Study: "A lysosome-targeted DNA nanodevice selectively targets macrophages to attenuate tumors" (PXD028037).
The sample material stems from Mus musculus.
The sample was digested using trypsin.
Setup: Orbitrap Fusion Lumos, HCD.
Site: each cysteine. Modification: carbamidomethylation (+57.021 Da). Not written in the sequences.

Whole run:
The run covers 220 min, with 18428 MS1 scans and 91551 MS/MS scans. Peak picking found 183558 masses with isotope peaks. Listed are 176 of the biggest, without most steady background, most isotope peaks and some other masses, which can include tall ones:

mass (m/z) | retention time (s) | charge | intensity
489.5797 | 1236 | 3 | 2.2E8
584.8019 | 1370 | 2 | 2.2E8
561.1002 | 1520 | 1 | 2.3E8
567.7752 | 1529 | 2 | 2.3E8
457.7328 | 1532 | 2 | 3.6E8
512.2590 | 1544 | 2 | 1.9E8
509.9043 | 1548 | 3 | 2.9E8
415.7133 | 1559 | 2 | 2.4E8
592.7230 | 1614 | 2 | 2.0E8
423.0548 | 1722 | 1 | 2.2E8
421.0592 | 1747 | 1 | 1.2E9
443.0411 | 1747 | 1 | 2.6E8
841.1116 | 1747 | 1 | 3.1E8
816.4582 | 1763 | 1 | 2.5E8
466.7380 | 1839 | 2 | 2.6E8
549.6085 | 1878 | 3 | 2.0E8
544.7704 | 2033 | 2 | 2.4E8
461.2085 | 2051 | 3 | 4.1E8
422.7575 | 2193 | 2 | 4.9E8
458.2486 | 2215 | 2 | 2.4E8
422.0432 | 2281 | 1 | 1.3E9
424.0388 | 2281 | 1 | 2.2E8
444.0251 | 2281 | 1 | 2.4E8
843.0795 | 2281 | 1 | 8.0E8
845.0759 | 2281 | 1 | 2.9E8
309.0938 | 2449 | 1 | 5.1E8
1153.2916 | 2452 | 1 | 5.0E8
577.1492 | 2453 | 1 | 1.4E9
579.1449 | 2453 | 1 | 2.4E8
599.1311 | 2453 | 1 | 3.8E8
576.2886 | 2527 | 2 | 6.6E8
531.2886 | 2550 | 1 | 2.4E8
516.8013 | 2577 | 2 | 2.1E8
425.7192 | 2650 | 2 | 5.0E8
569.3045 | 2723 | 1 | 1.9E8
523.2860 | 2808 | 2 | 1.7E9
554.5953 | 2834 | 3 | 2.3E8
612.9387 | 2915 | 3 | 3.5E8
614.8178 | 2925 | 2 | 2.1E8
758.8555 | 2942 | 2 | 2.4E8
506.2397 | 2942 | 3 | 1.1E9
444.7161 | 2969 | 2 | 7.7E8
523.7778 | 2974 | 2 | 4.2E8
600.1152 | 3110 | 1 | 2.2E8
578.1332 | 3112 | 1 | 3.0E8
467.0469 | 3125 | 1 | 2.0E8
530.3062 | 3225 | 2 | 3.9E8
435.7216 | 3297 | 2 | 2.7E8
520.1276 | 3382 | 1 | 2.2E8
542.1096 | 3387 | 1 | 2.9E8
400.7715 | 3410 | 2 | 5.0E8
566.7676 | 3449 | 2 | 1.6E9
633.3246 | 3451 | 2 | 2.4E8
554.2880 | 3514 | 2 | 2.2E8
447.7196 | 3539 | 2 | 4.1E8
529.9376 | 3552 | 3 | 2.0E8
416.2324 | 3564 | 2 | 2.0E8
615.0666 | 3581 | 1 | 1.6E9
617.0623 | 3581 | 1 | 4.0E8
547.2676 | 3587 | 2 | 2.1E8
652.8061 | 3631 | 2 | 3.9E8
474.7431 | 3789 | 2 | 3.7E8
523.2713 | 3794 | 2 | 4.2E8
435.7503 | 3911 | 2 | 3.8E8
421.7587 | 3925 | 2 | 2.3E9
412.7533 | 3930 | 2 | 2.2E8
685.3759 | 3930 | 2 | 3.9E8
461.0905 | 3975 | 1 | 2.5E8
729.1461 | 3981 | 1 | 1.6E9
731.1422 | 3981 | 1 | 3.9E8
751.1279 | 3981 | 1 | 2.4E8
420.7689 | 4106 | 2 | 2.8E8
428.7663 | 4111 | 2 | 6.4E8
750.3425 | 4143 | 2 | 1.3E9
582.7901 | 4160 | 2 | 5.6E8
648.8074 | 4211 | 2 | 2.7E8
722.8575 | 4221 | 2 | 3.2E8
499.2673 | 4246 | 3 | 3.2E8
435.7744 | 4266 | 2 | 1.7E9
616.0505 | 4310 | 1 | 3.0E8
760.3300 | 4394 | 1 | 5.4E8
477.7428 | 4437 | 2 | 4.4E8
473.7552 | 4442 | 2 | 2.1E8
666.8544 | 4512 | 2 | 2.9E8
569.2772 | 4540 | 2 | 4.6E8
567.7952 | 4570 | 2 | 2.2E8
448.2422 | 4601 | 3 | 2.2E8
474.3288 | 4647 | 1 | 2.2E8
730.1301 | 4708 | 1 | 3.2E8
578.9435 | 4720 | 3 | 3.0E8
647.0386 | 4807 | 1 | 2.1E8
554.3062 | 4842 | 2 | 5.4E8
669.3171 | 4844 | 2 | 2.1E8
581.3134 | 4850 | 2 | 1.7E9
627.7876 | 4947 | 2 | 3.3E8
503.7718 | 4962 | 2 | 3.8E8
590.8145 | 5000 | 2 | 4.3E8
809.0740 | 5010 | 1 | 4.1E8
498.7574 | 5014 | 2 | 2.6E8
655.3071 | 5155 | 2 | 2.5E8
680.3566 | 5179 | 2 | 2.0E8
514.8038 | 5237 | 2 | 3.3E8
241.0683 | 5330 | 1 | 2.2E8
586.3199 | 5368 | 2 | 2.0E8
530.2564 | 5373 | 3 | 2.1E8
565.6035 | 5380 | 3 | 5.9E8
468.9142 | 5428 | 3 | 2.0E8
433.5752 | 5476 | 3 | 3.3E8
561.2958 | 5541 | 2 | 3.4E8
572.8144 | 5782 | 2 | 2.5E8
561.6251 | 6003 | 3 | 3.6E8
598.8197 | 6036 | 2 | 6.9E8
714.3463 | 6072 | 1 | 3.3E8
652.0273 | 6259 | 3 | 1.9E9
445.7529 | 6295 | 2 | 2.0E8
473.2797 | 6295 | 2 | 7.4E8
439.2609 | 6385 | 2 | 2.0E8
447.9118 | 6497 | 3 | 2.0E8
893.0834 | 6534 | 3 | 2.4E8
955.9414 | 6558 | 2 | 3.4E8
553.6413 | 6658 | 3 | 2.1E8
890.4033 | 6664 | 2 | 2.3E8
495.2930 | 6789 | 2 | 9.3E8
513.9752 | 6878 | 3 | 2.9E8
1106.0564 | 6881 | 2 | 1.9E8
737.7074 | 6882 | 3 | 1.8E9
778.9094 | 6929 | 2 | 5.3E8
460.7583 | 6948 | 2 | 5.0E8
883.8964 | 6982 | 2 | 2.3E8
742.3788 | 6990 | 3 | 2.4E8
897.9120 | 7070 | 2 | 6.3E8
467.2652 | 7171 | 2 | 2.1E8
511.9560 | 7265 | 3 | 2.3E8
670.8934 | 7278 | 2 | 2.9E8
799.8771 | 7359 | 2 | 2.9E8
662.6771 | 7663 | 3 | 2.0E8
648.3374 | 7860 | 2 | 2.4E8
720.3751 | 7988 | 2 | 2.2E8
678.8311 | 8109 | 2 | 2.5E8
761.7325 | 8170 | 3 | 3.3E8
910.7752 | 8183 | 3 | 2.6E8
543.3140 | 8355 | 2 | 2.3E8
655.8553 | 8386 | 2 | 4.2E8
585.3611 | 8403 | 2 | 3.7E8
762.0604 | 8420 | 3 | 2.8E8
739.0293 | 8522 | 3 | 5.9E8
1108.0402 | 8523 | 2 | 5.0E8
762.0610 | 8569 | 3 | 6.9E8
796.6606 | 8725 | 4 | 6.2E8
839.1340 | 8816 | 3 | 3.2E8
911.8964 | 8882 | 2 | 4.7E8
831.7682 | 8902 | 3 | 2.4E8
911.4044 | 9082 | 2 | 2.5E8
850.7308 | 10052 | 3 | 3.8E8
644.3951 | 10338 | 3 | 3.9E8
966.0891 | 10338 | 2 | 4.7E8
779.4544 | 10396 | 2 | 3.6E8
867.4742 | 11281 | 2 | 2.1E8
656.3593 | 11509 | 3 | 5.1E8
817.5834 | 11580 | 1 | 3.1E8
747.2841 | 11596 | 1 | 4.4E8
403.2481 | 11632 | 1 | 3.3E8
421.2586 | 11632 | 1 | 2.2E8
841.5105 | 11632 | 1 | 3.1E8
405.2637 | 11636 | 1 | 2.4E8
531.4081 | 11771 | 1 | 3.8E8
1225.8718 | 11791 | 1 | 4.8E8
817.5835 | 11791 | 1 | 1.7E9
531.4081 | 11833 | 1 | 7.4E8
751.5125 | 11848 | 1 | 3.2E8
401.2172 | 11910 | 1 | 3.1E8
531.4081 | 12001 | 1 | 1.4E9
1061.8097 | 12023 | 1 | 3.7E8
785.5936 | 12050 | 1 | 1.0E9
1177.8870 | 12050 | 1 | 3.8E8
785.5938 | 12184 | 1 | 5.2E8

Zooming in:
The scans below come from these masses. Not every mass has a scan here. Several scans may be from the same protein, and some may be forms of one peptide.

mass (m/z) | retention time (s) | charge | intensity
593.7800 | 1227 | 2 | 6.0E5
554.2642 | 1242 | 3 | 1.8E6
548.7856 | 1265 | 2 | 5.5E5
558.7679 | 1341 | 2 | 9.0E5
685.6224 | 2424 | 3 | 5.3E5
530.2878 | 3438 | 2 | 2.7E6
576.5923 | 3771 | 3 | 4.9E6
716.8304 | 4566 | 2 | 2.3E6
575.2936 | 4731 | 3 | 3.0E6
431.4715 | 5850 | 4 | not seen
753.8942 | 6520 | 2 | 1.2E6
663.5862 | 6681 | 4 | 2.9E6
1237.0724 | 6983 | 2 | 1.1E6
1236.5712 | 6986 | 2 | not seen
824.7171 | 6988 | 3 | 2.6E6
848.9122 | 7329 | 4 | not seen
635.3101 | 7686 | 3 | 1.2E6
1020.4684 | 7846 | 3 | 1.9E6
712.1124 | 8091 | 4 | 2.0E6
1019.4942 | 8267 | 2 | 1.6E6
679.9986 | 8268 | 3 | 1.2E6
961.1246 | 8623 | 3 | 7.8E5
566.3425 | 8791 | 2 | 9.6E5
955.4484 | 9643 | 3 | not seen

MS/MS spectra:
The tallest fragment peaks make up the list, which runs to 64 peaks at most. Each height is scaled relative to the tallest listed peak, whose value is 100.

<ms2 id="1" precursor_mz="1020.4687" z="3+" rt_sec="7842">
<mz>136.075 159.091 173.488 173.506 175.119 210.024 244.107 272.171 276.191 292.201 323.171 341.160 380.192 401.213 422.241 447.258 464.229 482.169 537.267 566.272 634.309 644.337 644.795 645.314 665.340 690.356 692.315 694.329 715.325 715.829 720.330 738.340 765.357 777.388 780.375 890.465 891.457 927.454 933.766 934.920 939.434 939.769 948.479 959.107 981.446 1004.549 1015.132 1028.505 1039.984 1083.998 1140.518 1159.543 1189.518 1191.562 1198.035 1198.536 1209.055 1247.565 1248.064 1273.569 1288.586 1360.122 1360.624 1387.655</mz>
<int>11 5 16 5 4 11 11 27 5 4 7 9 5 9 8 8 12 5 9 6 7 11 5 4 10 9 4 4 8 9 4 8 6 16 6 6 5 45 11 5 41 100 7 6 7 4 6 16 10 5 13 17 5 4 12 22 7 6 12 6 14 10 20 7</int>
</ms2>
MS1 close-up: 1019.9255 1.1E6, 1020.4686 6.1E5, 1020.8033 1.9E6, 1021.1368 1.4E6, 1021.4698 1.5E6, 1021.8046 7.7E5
Likeliest peptide: WGPPQVDGGSPISCYAVEMTPADKDEPR
Reliability: 99%
Source protein: Fibronectin type-III domain-containing protein 3A (Fndc3a, Q8BX90)
Peaks accounted for: 136.08 (imm. Y) | 159.09 (imm. W) | 175.12 (y1) | 244.11 (b2) | 272.17 (y2) | 323.17 (int. PPQ) | 341.16 (b3) | 380.19 (y6++) | 401.21 (y3) | 422.24 (int. PPQV) | 464.23 (y8++) | 482.17 (int. SCYA) | 537.27 (int. PPQVD) | 566.27 (b5) | 644.34 (y5) | 644.80 (y11++) | 665.34 (b6) | 694.33 (y12++) | 780.38 (b7) | 927.45 (y8) | 934.92 (y16++) | 939.43 (y26+++) | 939.77 (y26+++ 13C) | 981.45 (b10) | 1028.51 (y9) | 1039.98 (y18++) | 1140.52 (y21++) | 1159.54 (y10) | 1189.52 (y22-NH3++) | 1191.56 (b12) | 1198.04 (y22++) | 1198.54 (y22++ 13C) | 1247.57 (y23++) | 1248.06 (y23++ 13C) | 1288.59 (y11) | 1360.12 (y25++) | 1360.62 (y25++ 13C) | 1387.66 (y12)

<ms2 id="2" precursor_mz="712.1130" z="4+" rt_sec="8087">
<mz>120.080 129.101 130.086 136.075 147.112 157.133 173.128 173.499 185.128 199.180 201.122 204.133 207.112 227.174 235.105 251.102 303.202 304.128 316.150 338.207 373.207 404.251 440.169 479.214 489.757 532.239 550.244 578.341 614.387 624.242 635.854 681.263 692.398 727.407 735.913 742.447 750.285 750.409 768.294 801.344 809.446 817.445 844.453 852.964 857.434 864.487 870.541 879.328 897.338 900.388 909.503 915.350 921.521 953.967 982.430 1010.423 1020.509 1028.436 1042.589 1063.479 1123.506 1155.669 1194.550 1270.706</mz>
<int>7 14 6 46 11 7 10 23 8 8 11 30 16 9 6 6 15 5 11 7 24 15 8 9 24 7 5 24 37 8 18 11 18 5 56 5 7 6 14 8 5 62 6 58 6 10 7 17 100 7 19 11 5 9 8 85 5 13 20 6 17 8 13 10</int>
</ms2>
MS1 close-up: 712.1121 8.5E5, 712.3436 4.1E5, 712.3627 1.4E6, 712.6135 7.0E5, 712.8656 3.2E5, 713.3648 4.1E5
Likeliest peptide: EPYDHGSEILAYSIDLGDKQPLTVGK
Reliability: 99%
Source protein: Fibronectin type-III domain-containing protein 3A (Fndc3a, Q8BX90)
Peaks accounted for: 129.10 (y1-H2O) | 130.09 (y1-NH3) | 136.08 (imm. Y) | 147.11 (y1) | 157.13 (int. LA-CO) | 173.13 (int. SI-CO) | 185.13 (int. LA) | 199.18 (int. IL-CO) | 201.12 (int. SI) | 204.13 (y2) | 227.17 (int. IL) | 251.10 (int. YS) | 303.20 (y3) | 316.15 (int. SID) | 404.25 (y4) | 479.21 (int. YSID) | 578.34 (y11++) | 614.39 (y6) | 624.24 (b5-H2O) | 635.85 (y12++) | 681.26 (b6-H2O) | 692.40 (y13++) | 735.91 (y14++) | 742.45 (y7) | 768.29 (b7-H2O) | 817.45 (y15++) | 844.45 (y16-NH3++) | 852.96 (y16++) | 870.54 (y8) | 897.34 (b8-H2O) | 909.50 (y17++) | 915.35 (b8) | 1010.42 (b9-H2O) | 1028.44 (b9) | 1042.59 (y10) | 1123.51 (b10-H2O) | 1155.67 (y11) | 1194.55 (b11-H2O) | 1270.71 (y12)

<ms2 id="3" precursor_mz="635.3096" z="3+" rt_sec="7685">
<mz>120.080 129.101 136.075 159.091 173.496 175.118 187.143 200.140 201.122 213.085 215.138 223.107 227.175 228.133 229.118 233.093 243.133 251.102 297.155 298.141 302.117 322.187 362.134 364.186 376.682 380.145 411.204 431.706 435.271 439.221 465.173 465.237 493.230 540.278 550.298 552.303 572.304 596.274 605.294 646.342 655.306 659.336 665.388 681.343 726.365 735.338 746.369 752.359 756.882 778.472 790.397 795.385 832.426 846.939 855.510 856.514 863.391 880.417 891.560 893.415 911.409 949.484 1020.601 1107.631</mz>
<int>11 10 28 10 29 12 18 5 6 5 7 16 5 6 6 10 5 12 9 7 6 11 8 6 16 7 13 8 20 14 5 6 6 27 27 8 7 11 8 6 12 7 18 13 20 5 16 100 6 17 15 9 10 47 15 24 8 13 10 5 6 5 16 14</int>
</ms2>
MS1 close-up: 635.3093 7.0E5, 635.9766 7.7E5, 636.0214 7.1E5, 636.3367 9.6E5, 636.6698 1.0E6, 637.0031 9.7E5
Likeliest peptide: MTSYIIDSLQPDTTYR
Reliability: 99%
Source protein: Fibronectin type-III domain-containing protein 3A (Fndc3a, Q8BX90)
Peaks accounted for: 136.08 (imm. Y) | 175.12 (y1) | 233.09 (b2) | 302.12 (b3-H2O) | 364.19 (int. SYI) | 376.68 (y6++) | 431.71 (y7-H2O++) | 439.22 (y3) | 465.17 (b4-H2O) | 465.24 (int. TSYI) | 540.28 (y4) | 596.27 (b5) | 655.31 (y5) | 735.34 (y6-NH3) | 752.36 (y6) | 863.39 (y7-NH3) | 880.42 (y7) | 893.42 (b8-H2O) | 911.41 (b8)

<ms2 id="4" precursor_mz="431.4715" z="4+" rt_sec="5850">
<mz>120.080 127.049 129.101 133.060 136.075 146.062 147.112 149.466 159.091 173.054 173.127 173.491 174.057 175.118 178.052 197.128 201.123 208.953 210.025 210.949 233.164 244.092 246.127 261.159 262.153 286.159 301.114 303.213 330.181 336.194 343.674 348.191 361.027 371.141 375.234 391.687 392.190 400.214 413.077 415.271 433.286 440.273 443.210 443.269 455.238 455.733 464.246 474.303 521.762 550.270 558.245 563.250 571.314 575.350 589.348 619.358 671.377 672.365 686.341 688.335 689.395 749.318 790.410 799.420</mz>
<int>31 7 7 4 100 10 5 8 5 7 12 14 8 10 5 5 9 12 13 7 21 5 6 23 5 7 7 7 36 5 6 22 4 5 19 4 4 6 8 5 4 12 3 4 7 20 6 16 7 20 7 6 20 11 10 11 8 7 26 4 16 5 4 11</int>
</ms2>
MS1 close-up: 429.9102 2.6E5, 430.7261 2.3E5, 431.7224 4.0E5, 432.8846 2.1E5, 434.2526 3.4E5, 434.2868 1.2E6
Likeliest peptide: FLSLYGDQLDMHRK
Reliability: 99%
Source protein: Isochorismatase domain-containing protein 1 (Isoc1, Q91V64)
Peaks accounted for: 120.08 (imm. F) | 129.10 (y1-H2O) | 136.08 (imm. Y) | 147.11 (y1) | 173.05 (int. GD) | 173.13 (int. LS-CO) | 201.12 (int. LS) | 233.16 (a2) | 244.09 (int. DQ) | 261.16 (b2) | 286.16 (y4++) | 301.11 (int. GDQ) | 303.21 (y2) | 330.18 (b3-H2O) | 343.67 (y5++) | 348.19 (b3) | 400.21 (y6++) | 440.27 (y3) | 443.27 (b4-H2O) | 455.24 (y7-H2O++) | 455.73 (y7-NH3++) | 464.25 (y7++) | 521.76 (y8++) | 550.27 (y9++) | 571.31 (y4) | 686.34 (y5) | 688.34 (y11++) | 799.42 (y6)

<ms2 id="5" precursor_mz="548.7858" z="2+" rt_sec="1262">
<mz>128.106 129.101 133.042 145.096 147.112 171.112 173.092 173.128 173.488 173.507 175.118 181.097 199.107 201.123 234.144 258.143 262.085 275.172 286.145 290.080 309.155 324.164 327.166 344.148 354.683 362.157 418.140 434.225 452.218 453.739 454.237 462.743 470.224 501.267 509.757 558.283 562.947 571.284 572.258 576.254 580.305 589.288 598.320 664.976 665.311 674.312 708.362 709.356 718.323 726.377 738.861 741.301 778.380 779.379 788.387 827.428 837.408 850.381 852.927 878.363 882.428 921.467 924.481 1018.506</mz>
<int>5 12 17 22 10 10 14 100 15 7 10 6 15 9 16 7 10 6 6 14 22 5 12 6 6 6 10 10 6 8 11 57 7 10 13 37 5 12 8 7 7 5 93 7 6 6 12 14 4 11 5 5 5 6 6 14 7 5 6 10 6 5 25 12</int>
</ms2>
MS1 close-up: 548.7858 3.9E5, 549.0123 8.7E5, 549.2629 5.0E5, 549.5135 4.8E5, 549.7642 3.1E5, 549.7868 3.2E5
Likeliest peptide: TAPTQPPEQK
Reliability: 99%
Source protein: SR-related and CTD-associated factor 4 (Scaf4, Q7TSH6)
Peaks accounted for: 129.10 (y1-H2O) | 145.10 (a2) | 147.11 (y1) | 173.09 (b2) | 258.14 (y2-NH3) | 275.17 (y2) | 309.16 (int. PTQ-H2O) | 327.17 (int. PTQ) | 453.74 (y8-H2O++) | 462.74 (y8++) | 501.27 (y4) | 580.31 (y5-H2O) | 598.32 (y5) | 708.36 (y6-H2O) | 709.36 (y6-NH3) | 726.38 (y6) | 827.43 (y7) | 924.48 (y8)
Likely also present: SICEQVSHHPPAAAHHAESK, 4+, precursor 549.01. Ions: 201.12 (b2) | 234.14 (y2) | 434.23 (y4) | 571.28 (y5) | 779.38 (y7) | 1018.51 (y10)

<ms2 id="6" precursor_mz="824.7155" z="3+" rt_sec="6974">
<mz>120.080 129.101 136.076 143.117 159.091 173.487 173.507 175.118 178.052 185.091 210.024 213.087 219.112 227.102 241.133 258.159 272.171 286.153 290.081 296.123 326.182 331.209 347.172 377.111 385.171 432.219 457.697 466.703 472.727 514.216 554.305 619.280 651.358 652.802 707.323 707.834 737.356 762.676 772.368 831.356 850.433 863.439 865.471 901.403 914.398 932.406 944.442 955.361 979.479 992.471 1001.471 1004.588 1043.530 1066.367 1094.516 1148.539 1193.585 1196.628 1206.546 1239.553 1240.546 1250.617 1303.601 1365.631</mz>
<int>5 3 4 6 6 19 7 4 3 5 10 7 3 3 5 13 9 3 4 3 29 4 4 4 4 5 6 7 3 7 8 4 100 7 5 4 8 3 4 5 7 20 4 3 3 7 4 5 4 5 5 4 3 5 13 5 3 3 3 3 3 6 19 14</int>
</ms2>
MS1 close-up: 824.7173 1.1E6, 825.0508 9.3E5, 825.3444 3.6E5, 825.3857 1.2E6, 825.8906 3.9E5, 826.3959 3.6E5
Likeliest peptide: GIPSEAESFTTLSCEPDPPNAPR
Reliability: 90%
Source protein: Fibronectin type-III domain-containing protein 3A (Fndc3a, Q8BX90)
Peaks accounted for: 120.08 (imm. F) | 143.12 (a2) | 175.12 (y1) | 185.09 (int. PS) | 213.09 (int. PD) | 227.10 (int. EP) | 272.17 (y2) | 290.08 (int. CE) | 326.18 (y6++) | 377.11 (int. SCE) | 385.17 (int. PSEA) | 432.22 (y8++) | 514.22 (int. PSEAE) | 554.31 (y5) | 651.36 (y6) | 863.44 (y8) | 992.47 (y9) | 1001.47 (b10-H2O) | 1239.55 (y11) | 1240.55 (y11 13C)
Likely also present: FAQPGTFEFEYASR, 2+, precursor 825.38. Ions: 219.11 (b2) | 347.17 (b3) | 901.40 (y7) | 1206.55 (y10) | 1303.60 (y11)

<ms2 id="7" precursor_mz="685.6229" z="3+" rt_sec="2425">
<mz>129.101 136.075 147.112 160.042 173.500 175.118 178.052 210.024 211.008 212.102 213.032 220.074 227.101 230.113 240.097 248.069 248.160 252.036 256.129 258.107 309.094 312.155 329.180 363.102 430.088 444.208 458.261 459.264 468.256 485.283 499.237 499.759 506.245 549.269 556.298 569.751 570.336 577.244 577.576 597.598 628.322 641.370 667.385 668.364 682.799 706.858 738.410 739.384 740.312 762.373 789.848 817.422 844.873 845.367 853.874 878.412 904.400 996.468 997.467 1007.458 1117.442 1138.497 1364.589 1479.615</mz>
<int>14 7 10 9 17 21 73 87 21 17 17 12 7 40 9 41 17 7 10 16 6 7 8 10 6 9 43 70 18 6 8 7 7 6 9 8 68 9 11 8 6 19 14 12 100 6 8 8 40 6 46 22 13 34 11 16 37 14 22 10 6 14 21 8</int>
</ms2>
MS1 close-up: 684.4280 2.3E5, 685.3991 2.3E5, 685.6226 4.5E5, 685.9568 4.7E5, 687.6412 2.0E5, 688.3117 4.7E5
Likeliest peptide: SCTQVDPEMEEKDEETK
Reliability: 99%
Source protein: Fibronectin type-III domain-containing protein 3A (Fndc3a, Q8BX90)
Peaks accounted for: 129.10 (y1-H2O) | 147.11 (y1) | 220.07 (a2) | 248.07 (b2) | 248.16 (y2) | 312.16 (int. VDP) | 329.18 (int. TQV) | 444.21 (int. TQVD) | 506.25 (y4) | 569.75 (y9++) | 682.80 (y11++) | 740.31 (y12++) | 789.85 (y13++) | 844.87 (y14-H2O++) | 845.37 (y14-NH3++) | 853.87 (y14++) | 878.41 (y7) | 904.40 (y15++) | 1007.46 (y8) | 1138.50 (y9) | 1364.59 (y11) | 1479.62 (y12)

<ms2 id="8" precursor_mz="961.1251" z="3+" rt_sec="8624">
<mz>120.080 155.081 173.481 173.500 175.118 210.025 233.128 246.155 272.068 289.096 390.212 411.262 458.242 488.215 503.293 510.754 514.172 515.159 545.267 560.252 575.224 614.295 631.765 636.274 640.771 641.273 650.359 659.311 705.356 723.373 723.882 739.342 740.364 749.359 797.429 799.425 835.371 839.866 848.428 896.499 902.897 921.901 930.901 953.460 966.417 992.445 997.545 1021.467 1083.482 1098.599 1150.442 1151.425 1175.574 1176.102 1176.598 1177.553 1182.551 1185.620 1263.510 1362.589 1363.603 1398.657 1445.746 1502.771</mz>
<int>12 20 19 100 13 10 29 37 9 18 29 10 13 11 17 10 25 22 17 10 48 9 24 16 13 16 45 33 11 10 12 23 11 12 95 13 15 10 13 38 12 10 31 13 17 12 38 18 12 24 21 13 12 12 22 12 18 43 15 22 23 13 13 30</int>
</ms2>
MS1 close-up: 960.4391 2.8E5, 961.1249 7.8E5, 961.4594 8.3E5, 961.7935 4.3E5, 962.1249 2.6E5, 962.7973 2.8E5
Likeliest peptide: QCQDPTGHQDLVGPYSTTVFFISQR
Reliability: 99%
Source protein: Fibronectin type-III domain-containing protein 3A (Fndc3a, Q8BX90)
Peaks accounted for: 120.08 (imm. F) | 155.08 (int. GP) | 175.12 (y1) | 272.07 (b2-NH3) | 289.10 (b2) | 390.21 (y3) | 503.29 (y4) | 514.17 (b4-H2O) | 515.16 (b4-NH3) | 575.22 (b10-H2O++) | 631.77 (b11-H2O++) | 636.27 (int. PTGHQD) | 640.77 (b11++) | 641.27 (b11++ 13C) | 650.36 (y5) | 723.37 (y12++) | 797.43 (y6) | 839.87 (b15-H2O++) | 896.50 (y7) | 997.55 (y8) | 1098.60 (y9) | 1175.57 (y21++) | 1185.62 (y10) | 1263.51 (b11-NH3) | 1362.59 (b12-NH3) | 1363.60 (b12-NH3 13C) | 1445.75 (y12) | 1502.77 (y13)

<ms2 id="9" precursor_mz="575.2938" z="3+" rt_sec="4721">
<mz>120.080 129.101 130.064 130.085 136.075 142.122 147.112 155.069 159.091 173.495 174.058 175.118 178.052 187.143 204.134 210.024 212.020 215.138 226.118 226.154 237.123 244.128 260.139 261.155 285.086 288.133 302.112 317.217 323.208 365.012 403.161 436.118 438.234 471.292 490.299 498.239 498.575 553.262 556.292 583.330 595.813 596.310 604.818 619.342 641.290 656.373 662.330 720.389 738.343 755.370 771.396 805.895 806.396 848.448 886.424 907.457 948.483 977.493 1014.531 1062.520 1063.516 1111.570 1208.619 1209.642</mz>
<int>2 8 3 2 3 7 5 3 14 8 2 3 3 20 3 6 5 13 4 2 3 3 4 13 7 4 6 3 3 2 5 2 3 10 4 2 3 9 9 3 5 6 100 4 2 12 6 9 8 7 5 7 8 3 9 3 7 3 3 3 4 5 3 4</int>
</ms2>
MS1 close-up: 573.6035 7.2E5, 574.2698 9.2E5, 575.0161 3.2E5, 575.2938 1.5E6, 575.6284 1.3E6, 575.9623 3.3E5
Likeliest peptide: ITWDPPKDN[Deamidated]GGAPINK
Reliability: 99%
Source protein: Fibronectin type-III domain-containing protein 3A (Fndc3a, Q8BX90)
Peaks accounted for: 129.10 (y1-H2O) | 130.09 (y1-NH3) | 147.11 (y1) | 159.09 (imm. W) | 187.14 (a2) | 215.14 (b2) | 226.12 (int. GAP) | 226.15 (int. PK) | 244.13 (y2-NH3) | 260.14 (int. TW-CO) | 261.16 (y2) | 288.13 (int. TW) | 302.11 (int. WD) | 323.21 (int. PPK) | 403.16 (int. TWD) | 438.23 (int. DPPK) | 471.29 (y4) | 498.24 (b4-H2O) | 553.26 (int. PPKDN[Deamidated]) | 556.29 (y11++) | 595.81 (y12-H2O++) | 596.31 (y12-NH3++) | 604.82 (y12++) | 656.37 (y7) | 662.33 (y13++) | 755.37 (y14++) | 771.40 (y8) | 805.90 (y15++) | 806.40 (y15++ 13C) | 886.42 (y9) | 1014.53 (y10) | 1111.57 (y11) | 1208.62 (y12)

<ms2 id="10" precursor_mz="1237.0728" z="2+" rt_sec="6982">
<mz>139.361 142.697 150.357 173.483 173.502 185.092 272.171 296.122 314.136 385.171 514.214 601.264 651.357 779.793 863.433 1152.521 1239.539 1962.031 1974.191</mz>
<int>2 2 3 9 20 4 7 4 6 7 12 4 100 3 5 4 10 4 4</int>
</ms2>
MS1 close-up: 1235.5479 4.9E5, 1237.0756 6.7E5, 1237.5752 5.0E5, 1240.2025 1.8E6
Likeliest peptide: GIPSEAESFTTLSCEPDPPNAPR isolated at M+1
Reliability: 60%
Other candidates: another sequence or form, 40%
Source protein: Fibronectin type-III domain-containing protein 3A (Fndc3a, Q8BX90), if the peptide is right
Peaks accounted for: 185.09 (int. PS) | 272.17 (y2) | 296.12 (int. PSE-H2O) | 314.14 (int. PSE) | 385.17 (int. PSEA) | 514.21 (int. PSEAE) | 651.36 (y6) | 863.43 (y8) | 1239.54 (y11)

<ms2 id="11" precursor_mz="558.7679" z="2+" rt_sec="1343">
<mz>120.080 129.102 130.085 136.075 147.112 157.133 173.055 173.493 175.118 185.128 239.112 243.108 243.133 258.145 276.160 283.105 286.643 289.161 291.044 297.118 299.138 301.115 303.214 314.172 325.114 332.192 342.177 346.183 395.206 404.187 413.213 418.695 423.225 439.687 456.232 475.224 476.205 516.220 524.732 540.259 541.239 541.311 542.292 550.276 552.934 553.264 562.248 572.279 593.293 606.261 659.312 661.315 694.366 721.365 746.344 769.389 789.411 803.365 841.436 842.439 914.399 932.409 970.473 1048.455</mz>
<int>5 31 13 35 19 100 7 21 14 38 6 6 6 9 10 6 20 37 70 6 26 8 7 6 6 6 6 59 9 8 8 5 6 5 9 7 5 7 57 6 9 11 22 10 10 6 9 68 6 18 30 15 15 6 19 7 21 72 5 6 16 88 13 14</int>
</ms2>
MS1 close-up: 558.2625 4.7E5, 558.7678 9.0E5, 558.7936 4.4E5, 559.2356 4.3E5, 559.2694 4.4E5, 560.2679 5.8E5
Likeliest peptide: AIEGSSPADNR
Reliability: 99%
Source protein: Phosphatidylinositol-3,5-bisphosphate 3-phosphatase MTMR6 (Mtmr6, Q8VE11)
Peaks accounted for: 157.13 (a2) | 175.12 (y1) | 185.13 (b2) | 243.13 (int. IE) | 286.64 (y5++) | 289.16 (y2) | 301.12 (int. ADN) | 314.17 (b3) | 404.19 (y3) | 475.22 (y4) | 572.28 (y5) | 659.31 (y6) | 746.34 (y7) | 803.37 (y8) | 914.40 (y9-H2O) | 932.41 (y9)

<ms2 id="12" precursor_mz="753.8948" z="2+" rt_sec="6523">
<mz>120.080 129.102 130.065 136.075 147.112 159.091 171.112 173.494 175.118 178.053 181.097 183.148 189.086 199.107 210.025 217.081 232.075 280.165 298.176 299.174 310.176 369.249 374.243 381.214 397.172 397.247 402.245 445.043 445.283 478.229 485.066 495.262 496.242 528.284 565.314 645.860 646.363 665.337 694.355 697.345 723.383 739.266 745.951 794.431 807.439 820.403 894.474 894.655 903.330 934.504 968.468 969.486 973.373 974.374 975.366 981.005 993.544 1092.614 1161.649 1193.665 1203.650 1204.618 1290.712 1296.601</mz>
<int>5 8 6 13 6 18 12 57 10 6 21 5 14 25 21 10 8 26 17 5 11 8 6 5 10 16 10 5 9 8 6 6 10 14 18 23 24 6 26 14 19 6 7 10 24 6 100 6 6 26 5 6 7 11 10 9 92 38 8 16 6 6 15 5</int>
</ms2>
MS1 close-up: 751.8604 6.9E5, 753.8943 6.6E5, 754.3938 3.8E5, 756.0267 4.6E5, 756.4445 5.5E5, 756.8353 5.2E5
Likeliest peptide: SEPTVVSLEYGVAR
Reliability: 99%
Source protein: Phosphatidylinositol-3,5-bisphosphate 3-phosphatase MTMR6 (Mtmr6, Q8VE11)
Peaks accounted for: 136.08 (imm. Y) | 171.11 (int. VA) | 175.12 (y1) | 181.10 (int. PT-H2O) | 189.09 (a2) | 199.11 (int. PT) | 217.08 (b2) | 280.17 (int. PTV-H2O) | 298.18 (int. PTV) | 397.17 (b4-H2O) | 397.25 (int. PTVV) | 402.25 (y4) | 496.24 (b5-H2O) | 565.31 (y5) | 645.86 (y12++) | 646.36 (y12++ 13C) | 694.36 (y6) | 807.44 (y7) | 894.47 (y8) | 993.54 (y9) | 1092.61 (y10) | 1193.67 (y11) | 1290.71 (y12)

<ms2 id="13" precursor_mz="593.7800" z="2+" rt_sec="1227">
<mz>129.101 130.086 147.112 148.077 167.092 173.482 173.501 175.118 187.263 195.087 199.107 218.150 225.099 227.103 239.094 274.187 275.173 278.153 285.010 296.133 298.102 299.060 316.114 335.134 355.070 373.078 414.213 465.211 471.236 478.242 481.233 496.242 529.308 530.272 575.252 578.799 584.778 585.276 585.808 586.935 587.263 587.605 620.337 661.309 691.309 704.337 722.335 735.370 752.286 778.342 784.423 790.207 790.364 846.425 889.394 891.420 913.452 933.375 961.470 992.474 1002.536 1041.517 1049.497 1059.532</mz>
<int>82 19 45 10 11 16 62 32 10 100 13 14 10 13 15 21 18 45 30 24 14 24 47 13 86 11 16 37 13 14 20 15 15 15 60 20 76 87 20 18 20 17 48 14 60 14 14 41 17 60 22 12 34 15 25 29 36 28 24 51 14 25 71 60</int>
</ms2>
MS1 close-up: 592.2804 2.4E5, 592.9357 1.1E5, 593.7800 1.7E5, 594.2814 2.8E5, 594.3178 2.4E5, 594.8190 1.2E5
Likeliest peptide: HGTISPESCAK
Reliability: 99%
Source protein: C-type lectin domain family 2 member D (Clec2d, Q91V08)
Peaks accounted for: 129.10 (y1-H2O) | 130.09 (y1-NH3) | 147.11 (y1) | 167.09 (a2) | 195.09 (b2) | 218.15 (y2) | 296.13 (b3) | 465.21 (y4) | 478.24 (b5-H2O) | 496.24 (b5) | 584.78 (precursor-H2O++) | 585.28 (precursor-NH3++) | 691.31 (y6) | 704.34 (b7-H2O) | 722.34 (b7) | 778.34 (y7) | 891.42 (y8) | 992.47 (y9) | 1049.50 (y10)

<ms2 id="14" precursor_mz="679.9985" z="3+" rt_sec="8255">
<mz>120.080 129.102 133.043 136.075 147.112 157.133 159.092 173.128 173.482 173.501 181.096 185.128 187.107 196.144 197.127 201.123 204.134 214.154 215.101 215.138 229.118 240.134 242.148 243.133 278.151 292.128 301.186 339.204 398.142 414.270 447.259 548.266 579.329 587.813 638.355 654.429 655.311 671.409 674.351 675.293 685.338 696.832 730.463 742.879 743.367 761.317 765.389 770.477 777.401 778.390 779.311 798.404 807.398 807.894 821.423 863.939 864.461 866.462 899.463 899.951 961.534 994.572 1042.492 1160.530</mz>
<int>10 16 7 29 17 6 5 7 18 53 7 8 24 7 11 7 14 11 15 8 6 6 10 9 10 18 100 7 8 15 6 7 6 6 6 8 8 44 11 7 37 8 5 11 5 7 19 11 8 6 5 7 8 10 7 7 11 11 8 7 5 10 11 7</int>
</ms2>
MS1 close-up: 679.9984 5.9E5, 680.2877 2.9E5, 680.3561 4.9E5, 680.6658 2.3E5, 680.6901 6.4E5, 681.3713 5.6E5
Likeliest peptide: DVYQGSEVECTVGSLLPGK
Reliability: 90%
Source protein: Fibronectin type-III domain-containing protein 3A (Fndc3a, Q8BX90)
Peaks accounted for: 129.10 (y1-H2O) | 133.04 (imm. C(cam)) | 136.08 (imm. Y) | 147.11 (y1) | 187.11 (a2) | 204.13 (y2) | 215.10 (b2) | 301.19 (y3) | 414.27 (y4) | 671.41 (y7) | 761.32 (b7-H2O) | 770.48 (y8) | 779.31 (b7)

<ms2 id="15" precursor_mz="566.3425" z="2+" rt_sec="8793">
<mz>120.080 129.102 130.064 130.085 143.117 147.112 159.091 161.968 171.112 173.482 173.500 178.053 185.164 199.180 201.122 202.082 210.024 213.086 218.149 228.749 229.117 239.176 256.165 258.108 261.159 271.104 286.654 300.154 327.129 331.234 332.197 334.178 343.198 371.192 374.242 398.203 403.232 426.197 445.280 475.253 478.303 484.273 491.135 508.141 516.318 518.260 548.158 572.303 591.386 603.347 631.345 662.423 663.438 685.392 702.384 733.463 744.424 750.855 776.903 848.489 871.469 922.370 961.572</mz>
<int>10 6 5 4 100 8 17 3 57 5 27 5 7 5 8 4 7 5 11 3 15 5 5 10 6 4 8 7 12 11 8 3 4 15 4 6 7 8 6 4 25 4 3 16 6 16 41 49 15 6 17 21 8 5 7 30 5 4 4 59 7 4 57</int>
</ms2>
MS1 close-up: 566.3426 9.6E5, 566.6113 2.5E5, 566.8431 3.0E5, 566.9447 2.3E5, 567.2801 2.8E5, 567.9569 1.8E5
Likeliest peptide: AVLDAAIFLAK
Reliability: 99%
Source protein: Phosphatidylinositol-3,5-bisphosphate 3-phosphatase MTMR6 (Mtmr6, Q8VE11)
Peaks accounted for: 120.08 (imm. F) | 129.10 (y1-H2O) | 130.09 (y1-NH3) | 143.12 (a2) | 147.11 (y1) | 171.11 (b2) | 201.12 (y2-NH3) | 218.15 (y2) | 229.12 (int. LD) | 256.17 (int. AAI) | 258.11 (int. DAA) | 261.16 (int. IF) | 300.15 (int. LDA) | 331.23 (y3) | 332.20 (int. AIF) | 371.19 (int. LDAA) | 374.24 (int. IFL) | 403.23 (int. AAIF) | 445.28 (int. AIFL) | 478.30 (y4) | 591.39 (y5) | 662.42 (y6) | 733.46 (y7) | 848.49 (y8) | 961.57 (y9)

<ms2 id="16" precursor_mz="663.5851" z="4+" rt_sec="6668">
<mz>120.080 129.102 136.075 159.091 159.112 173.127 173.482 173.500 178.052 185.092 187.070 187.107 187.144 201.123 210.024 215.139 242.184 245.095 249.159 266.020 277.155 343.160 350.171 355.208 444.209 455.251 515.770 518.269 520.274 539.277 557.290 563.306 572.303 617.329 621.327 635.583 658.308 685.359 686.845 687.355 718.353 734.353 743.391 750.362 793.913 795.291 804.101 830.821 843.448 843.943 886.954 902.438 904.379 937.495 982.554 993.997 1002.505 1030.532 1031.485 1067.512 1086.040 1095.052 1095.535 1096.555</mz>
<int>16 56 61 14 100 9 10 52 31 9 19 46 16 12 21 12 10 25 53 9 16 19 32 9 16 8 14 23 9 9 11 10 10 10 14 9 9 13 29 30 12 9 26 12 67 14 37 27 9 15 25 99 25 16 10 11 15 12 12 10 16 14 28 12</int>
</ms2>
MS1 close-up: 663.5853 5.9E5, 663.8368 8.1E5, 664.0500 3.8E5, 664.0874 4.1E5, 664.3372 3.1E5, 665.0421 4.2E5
Likeliest peptide: SVYIGEETSVTLNDLKPATDYHAK
Reliability: 99%
Source protein: Fibronectin type-III domain-containing protein 3A (Fndc3a, Q8BX90)
Peaks accounted for: 129.10 (y1-H2O) | 136.08 (imm. Y) | 159.11 (a2) | 187.07 (int. GE) | 187.11 (b2) | 187.14 (int. TL-CO) | 201.12 (y2-NH3) | 215.14 (int. TL) | 242.18 (int. LK) | 249.16 (int. YI-CO) | 277.16 (int. YI) | 343.16 (int. LND) | 350.17 (b3) | 355.21 (y3) | 444.21 (int. TLND) | 515.77 (y9++) | 518.27 (y4) | 520.27 (b5) | 563.31 (y10-H2O++) | 572.30 (y10++) | 686.85 (y12++) | 734.35 (y6) | 743.39 (y13++) | 793.91 (y14++) | 843.45 (y15++) | 843.94 (y15++ 13C) | 886.95 (y16++) | 902.44 (y8) | 937.50 (y17++) | 1030.53 (y9) | 1067.51 (b20++) | 1086.04 (y20-H2O++) | 1095.05 (y20++)

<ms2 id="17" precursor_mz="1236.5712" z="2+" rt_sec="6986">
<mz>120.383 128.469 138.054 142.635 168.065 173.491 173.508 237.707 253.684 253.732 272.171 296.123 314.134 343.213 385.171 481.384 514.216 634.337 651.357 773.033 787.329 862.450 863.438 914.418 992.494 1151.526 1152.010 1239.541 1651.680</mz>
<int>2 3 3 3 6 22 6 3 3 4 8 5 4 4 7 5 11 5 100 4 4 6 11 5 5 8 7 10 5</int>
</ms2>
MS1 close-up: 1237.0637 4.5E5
Same neutral mass as scan 6, at another charge and at about the same time. Recurring here: scan 6's y2, y6, y8, y9 and y11.
Likeliest peptide: GIPSEAESFTTLSCEPDPPNAPR
Reliability: 90%
Source protein: Fibronectin type-III domain-containing protein 3A (Fndc3a, Q8BX90)
Peaks accounted for: 272.17 (y2) | 296.12 (int. PSE-H2O) | 314.13 (int. PSE) | 343.21 (y3) | 385.17 (int. PSEA) | 514.22 (int. PSEAE) | 634.34 (y6-NH3) | 651.36 (y6) | 863.44 (y8) | 992.49 (y9) | 1151.53 (y21++) | 1239.54 (y11)

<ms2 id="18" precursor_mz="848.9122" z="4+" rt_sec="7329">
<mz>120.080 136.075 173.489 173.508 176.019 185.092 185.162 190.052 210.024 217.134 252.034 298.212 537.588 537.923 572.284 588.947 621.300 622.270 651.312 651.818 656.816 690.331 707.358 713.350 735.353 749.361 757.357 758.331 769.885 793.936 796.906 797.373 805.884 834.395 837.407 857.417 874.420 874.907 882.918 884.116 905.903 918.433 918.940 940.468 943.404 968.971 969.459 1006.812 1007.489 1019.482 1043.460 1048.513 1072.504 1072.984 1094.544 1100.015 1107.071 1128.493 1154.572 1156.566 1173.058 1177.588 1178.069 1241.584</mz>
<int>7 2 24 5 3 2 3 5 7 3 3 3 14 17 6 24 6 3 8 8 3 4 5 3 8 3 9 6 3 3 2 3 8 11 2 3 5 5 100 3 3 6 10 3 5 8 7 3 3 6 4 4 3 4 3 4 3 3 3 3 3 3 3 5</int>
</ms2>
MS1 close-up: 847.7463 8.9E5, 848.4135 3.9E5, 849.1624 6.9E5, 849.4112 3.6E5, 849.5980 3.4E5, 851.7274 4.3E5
Likeliest peptide: IGFGPFSEKYDITTAPGPPDQCRPPQVTCR isolated at M+1
Reliability: 90%
Source protein: Fibronectin type-III domain-containing protein 3A (Fndc3a, Q8BX90)
Peaks accounted for: 120.08 (imm. F) | 136.08 (imm. Y) | 537.59 (y13+++) | 537.92 (y13+++ 13C) | 588.95 (y15+++) | 621.30 (b11++) | 651.31 (y10++) | 651.82 (y10++ 13C) | 757.36 (y12++) | 769.89 (b14-H2O++) | 797.37 (y13-NH3++) | 805.88 (y13++) | 834.40 (y14++) | 857.42 (y7) | 874.42 (y15-NH3++) | 882.92 (y15++) | 918.43 (y16++) | 918.94 (y16++ 13C) | 968.97 (y17++) | 1019.48 (y18++) | 1241.58 (b11)

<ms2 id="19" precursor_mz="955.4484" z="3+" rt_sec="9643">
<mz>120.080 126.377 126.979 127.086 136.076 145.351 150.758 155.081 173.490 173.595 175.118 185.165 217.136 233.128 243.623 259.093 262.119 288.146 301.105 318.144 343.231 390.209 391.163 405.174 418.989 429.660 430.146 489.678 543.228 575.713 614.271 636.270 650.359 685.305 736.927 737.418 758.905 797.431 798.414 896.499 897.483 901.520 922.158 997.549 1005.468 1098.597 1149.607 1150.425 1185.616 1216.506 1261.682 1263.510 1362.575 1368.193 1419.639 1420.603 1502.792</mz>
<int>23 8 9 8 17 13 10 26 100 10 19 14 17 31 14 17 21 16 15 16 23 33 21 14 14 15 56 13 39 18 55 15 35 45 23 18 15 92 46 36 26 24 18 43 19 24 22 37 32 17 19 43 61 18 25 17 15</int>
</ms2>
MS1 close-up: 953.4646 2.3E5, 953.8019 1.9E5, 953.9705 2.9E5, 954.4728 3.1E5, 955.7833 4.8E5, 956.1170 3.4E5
Compared with scan 8, this peptide measures about 17.03 Da lighter. Recurring here: that scan's y1, y3, y5, y6, y7, y8, y9 and y10.
Likeliest peptide: [Gln->pyro-Glu]-QCQDPTGHQDLVGPYSTTVFFISQR
Reliability: 90%
Source protein: Fibronectin type-III domain-containing protein 3A (Fndc3a, Q8BX90)
Peaks accounted for: 120.08 (imm. F) | 136.08 (imm. Y) | 175.12 (y1) | 318.14 (int. GPY) | 390.21 (y3) | 405.17 (int. GPYS) | 575.71 (b10++) | 636.27 (int. PTGHQD) | 650.36 (y5) | 797.43 (y6) | 896.50 (y7) | 997.55 (y8) | 1098.60 (y9) | 1150.43 (b10) | 1185.62 (y10) | 1263.51 (b11) | 1362.58 (b12)

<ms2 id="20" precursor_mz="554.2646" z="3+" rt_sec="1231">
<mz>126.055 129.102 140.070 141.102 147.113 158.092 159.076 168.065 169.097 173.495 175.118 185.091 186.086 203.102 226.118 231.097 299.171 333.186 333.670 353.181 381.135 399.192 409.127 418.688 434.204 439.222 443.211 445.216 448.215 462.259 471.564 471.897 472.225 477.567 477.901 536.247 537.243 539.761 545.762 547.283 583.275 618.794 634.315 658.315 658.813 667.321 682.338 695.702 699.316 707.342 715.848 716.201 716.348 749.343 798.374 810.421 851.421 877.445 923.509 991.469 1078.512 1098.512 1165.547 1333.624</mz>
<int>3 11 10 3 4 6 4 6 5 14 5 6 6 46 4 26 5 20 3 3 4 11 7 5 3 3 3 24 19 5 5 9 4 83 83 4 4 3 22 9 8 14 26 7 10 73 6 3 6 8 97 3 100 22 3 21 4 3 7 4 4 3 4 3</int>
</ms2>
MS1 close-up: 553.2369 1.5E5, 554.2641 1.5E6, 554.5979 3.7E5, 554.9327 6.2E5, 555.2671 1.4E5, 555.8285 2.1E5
Likeliest peptide: TEPPASSNKDSVDSAR
Reliability: 99%
Source protein: Fibronectin type-III domain-containing protein 3A (Fndc3a, Q8BX90)
Peaks accounted for: 141.10 (int. PA-CO) | 158.09 (y1-NH3) | 159.08 (int. AS) | 169.10 (int. PA) | 175.12 (y1) | 203.10 (a2) | 231.10 (b2) | 333.19 (y3) | 353.18 (int. PPAS) | 439.22 (y8++) | 445.22 (y13+++) | 448.22 (y4) | 477.57 (y14+++) | 477.90 (y14+++ 13C) | 539.76 (y10++) | 547.28 (y5) | 583.28 (b6) | 618.79 (y12++) | 634.32 (y6) | 658.32 (y13-H2O++) | 658.81 (y13-NH3++) | 667.32 (y13++) | 699.32 (b14-H2O++) | 707.34 (y14-NH3++) | 715.85 (y14++) | 716.35 (y14++ 13C) | 749.34 (y7) | 877.45 (y8) | 1078.51 (y10) | 1165.55 (y11) | 1333.62 (y13)

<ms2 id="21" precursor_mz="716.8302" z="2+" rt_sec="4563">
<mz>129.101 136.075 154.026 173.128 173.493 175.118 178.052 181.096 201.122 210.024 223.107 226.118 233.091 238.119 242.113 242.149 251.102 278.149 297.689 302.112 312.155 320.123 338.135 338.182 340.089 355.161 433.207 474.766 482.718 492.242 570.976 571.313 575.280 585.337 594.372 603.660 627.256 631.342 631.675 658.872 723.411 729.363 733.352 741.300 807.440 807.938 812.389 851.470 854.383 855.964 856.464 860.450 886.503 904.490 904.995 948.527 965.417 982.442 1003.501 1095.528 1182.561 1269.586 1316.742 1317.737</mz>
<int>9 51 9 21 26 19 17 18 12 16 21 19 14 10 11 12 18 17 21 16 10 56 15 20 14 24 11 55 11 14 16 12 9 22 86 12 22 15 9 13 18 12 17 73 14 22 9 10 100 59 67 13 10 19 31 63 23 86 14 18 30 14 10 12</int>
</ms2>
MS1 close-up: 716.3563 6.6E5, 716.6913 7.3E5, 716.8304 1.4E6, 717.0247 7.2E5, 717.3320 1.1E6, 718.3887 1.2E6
Likeliest peptide: YSSLQLNCEYR
Reliability: 99%
Source protein: Fibronectin type-III domain-containing protein 3A (Fndc3a, Q8BX90)
Peaks accounted for: 136.08 (imm. Y) | 175.12 (y1) | 223.11 (a2) | 233.09 (b2-H2O) | 251.10 (b2) | 320.12 (b3-H2O) | 338.14 (b3) | 338.18 (y2) | 433.21 (b4-H2O) | 482.72 (y7-H2O++) | 627.26 (y4) | 741.30 (y5) | 854.38 (y6) | 965.42 (y7-NH3) | 982.44 (y7) | 1095.53 (y8) | 1182.56 (y9) | 1269.59 (y10)

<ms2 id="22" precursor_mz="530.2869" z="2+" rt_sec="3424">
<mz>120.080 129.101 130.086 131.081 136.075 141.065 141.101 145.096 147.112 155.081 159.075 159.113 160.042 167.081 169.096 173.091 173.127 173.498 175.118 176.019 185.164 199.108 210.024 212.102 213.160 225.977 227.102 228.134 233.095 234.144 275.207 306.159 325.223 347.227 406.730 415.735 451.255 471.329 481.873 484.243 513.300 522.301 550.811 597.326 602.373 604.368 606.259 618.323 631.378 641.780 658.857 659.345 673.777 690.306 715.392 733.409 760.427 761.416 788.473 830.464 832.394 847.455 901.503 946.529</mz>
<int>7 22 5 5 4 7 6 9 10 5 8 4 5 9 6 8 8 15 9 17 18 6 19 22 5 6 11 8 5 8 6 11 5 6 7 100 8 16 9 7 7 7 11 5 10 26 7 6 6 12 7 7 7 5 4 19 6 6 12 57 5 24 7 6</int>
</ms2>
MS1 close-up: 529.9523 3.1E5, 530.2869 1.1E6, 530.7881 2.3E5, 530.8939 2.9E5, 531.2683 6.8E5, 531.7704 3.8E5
Likeliest peptide: ASAPESGLLSK
Reliability: 99%
Source protein: Isochorismatase domain-containing protein 1 (Isoc1, Q91V64)
Peaks accounted for: 129.10 (y1-H2O) | 130.09 (y1-NH3) | 131.08 (a2) | 141.07 (b2-H2O) | 141.10 (int. AP-CO) | 147.11 (y1) | 159.08 (b2) | 169.10 (int. AP) | 199.11 (int. PE-CO) | 212.10 (b3-H2O) | 227.10 (int. PE) | 234.14 (y2) | 347.23 (y3) | 406.73 (y8-H2O++) | 415.74 (y8++) | 451.26 (y9++) | 484.24 (int. PESGL) | 597.33 (int. PESGLL) | 604.37 (y6) | 715.39 (y7-H2O) | 733.41 (y7) | 830.46 (y8) | 901.50 (y9)

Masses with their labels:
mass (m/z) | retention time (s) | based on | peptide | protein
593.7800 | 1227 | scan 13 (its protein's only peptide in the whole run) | HGTISPESCAK | Clec2d (rests on one peptide)
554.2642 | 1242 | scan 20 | TEPPASSNKDSVDSAR | Fndc3a
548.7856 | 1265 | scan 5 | TAPTQPPEQK | Scaf4
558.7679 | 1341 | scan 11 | AIEGSSPADNR | Mtmr6
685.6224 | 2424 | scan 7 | SCTQVDPEMEEKDEETK | Fndc3a
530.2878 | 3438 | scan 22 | ASAPESGLLSK | Isoc1
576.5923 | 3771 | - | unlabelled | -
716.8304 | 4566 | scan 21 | YSSLQLNCEYR | Fndc3a
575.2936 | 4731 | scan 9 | ITWDPPKDN[Deamidated]GGAPINK | Fndc3a
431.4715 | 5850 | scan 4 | FLSLYGDQLDMHRK | Isoc1
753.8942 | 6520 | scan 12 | SEPTVVSLEYGVAR | Mtmr6
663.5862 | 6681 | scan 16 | SVYIGEETSVTLNDLKPATDYHAK | Fndc3a
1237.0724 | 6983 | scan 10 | GIPSEAESFTTLSCEPDPPNAPR isolated at M+1 (uncertain) | Fndc3a, if the peptide is right
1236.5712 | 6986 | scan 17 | GIPSEAESFTTLSCEPDPPNAPR | Fndc3a
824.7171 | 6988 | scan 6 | GIPSEAESFTTLSCEPDPPNAPR | Fndc3a
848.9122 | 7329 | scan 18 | IGFGPFSEKYDITTAPGPPDQCRPPQVTCR isolated at M+1 | Fndc3a
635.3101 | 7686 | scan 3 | MTSYIIDSLQPDTTYR | Fndc3a
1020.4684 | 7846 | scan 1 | WGPPQVDGGSPISCYAVEMTPADKDEPR | Fndc3a
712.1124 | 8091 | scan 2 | EPYDHGSEILAYSIDLGDKQPLTVGK | Fndc3a
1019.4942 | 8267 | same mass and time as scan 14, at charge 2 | DVYQGSEVECTVGSLLPGK | Fndc3a
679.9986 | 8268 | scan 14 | DVYQGSEVECTVGSLLPGK | Fndc3a
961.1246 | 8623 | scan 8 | QCQDPTGHQDLVGPYSTTVFFISQR | Fndc3a
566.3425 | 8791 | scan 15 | AVLDAAIFLAK | Mtmr6
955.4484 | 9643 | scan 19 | [Gln->pyro-Glu]-QCQDPTGHQDLVGPYSTTVFFISQR | Fndc3a

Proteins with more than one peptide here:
- Scans 1, 2, 3, 6, 7, 8, 9, 14, 16, 17, 18, 19, 20 and 21: 12 peptides of Fibronectin type-III domain-containing protein 3A (Fndc3a, Q8BX90). These scans cover residues 244-260, 323-346, 356-378, 583-598, 683-729, 741-770, 884-925, 1105-1115 and 1123-1163 of its 1198 residues. Scan 10 may belong here too.
- Scans 4 and 22: 2 peptides of Isochorismatase domain-containing protein 1 (Isoc1, Q91V64). These scans cover residues 53-66 and 286-296 of its 297 residues.
- Scans 11, 12 and 15: 3 peptides of Phosphatidylinositol-3,5-bisphosphate 3-phosphatase MTMR6 (Mtmr6, Q8VE11). These scans cover residues 313-323, 580-590 and 601-614 of its 617 residues.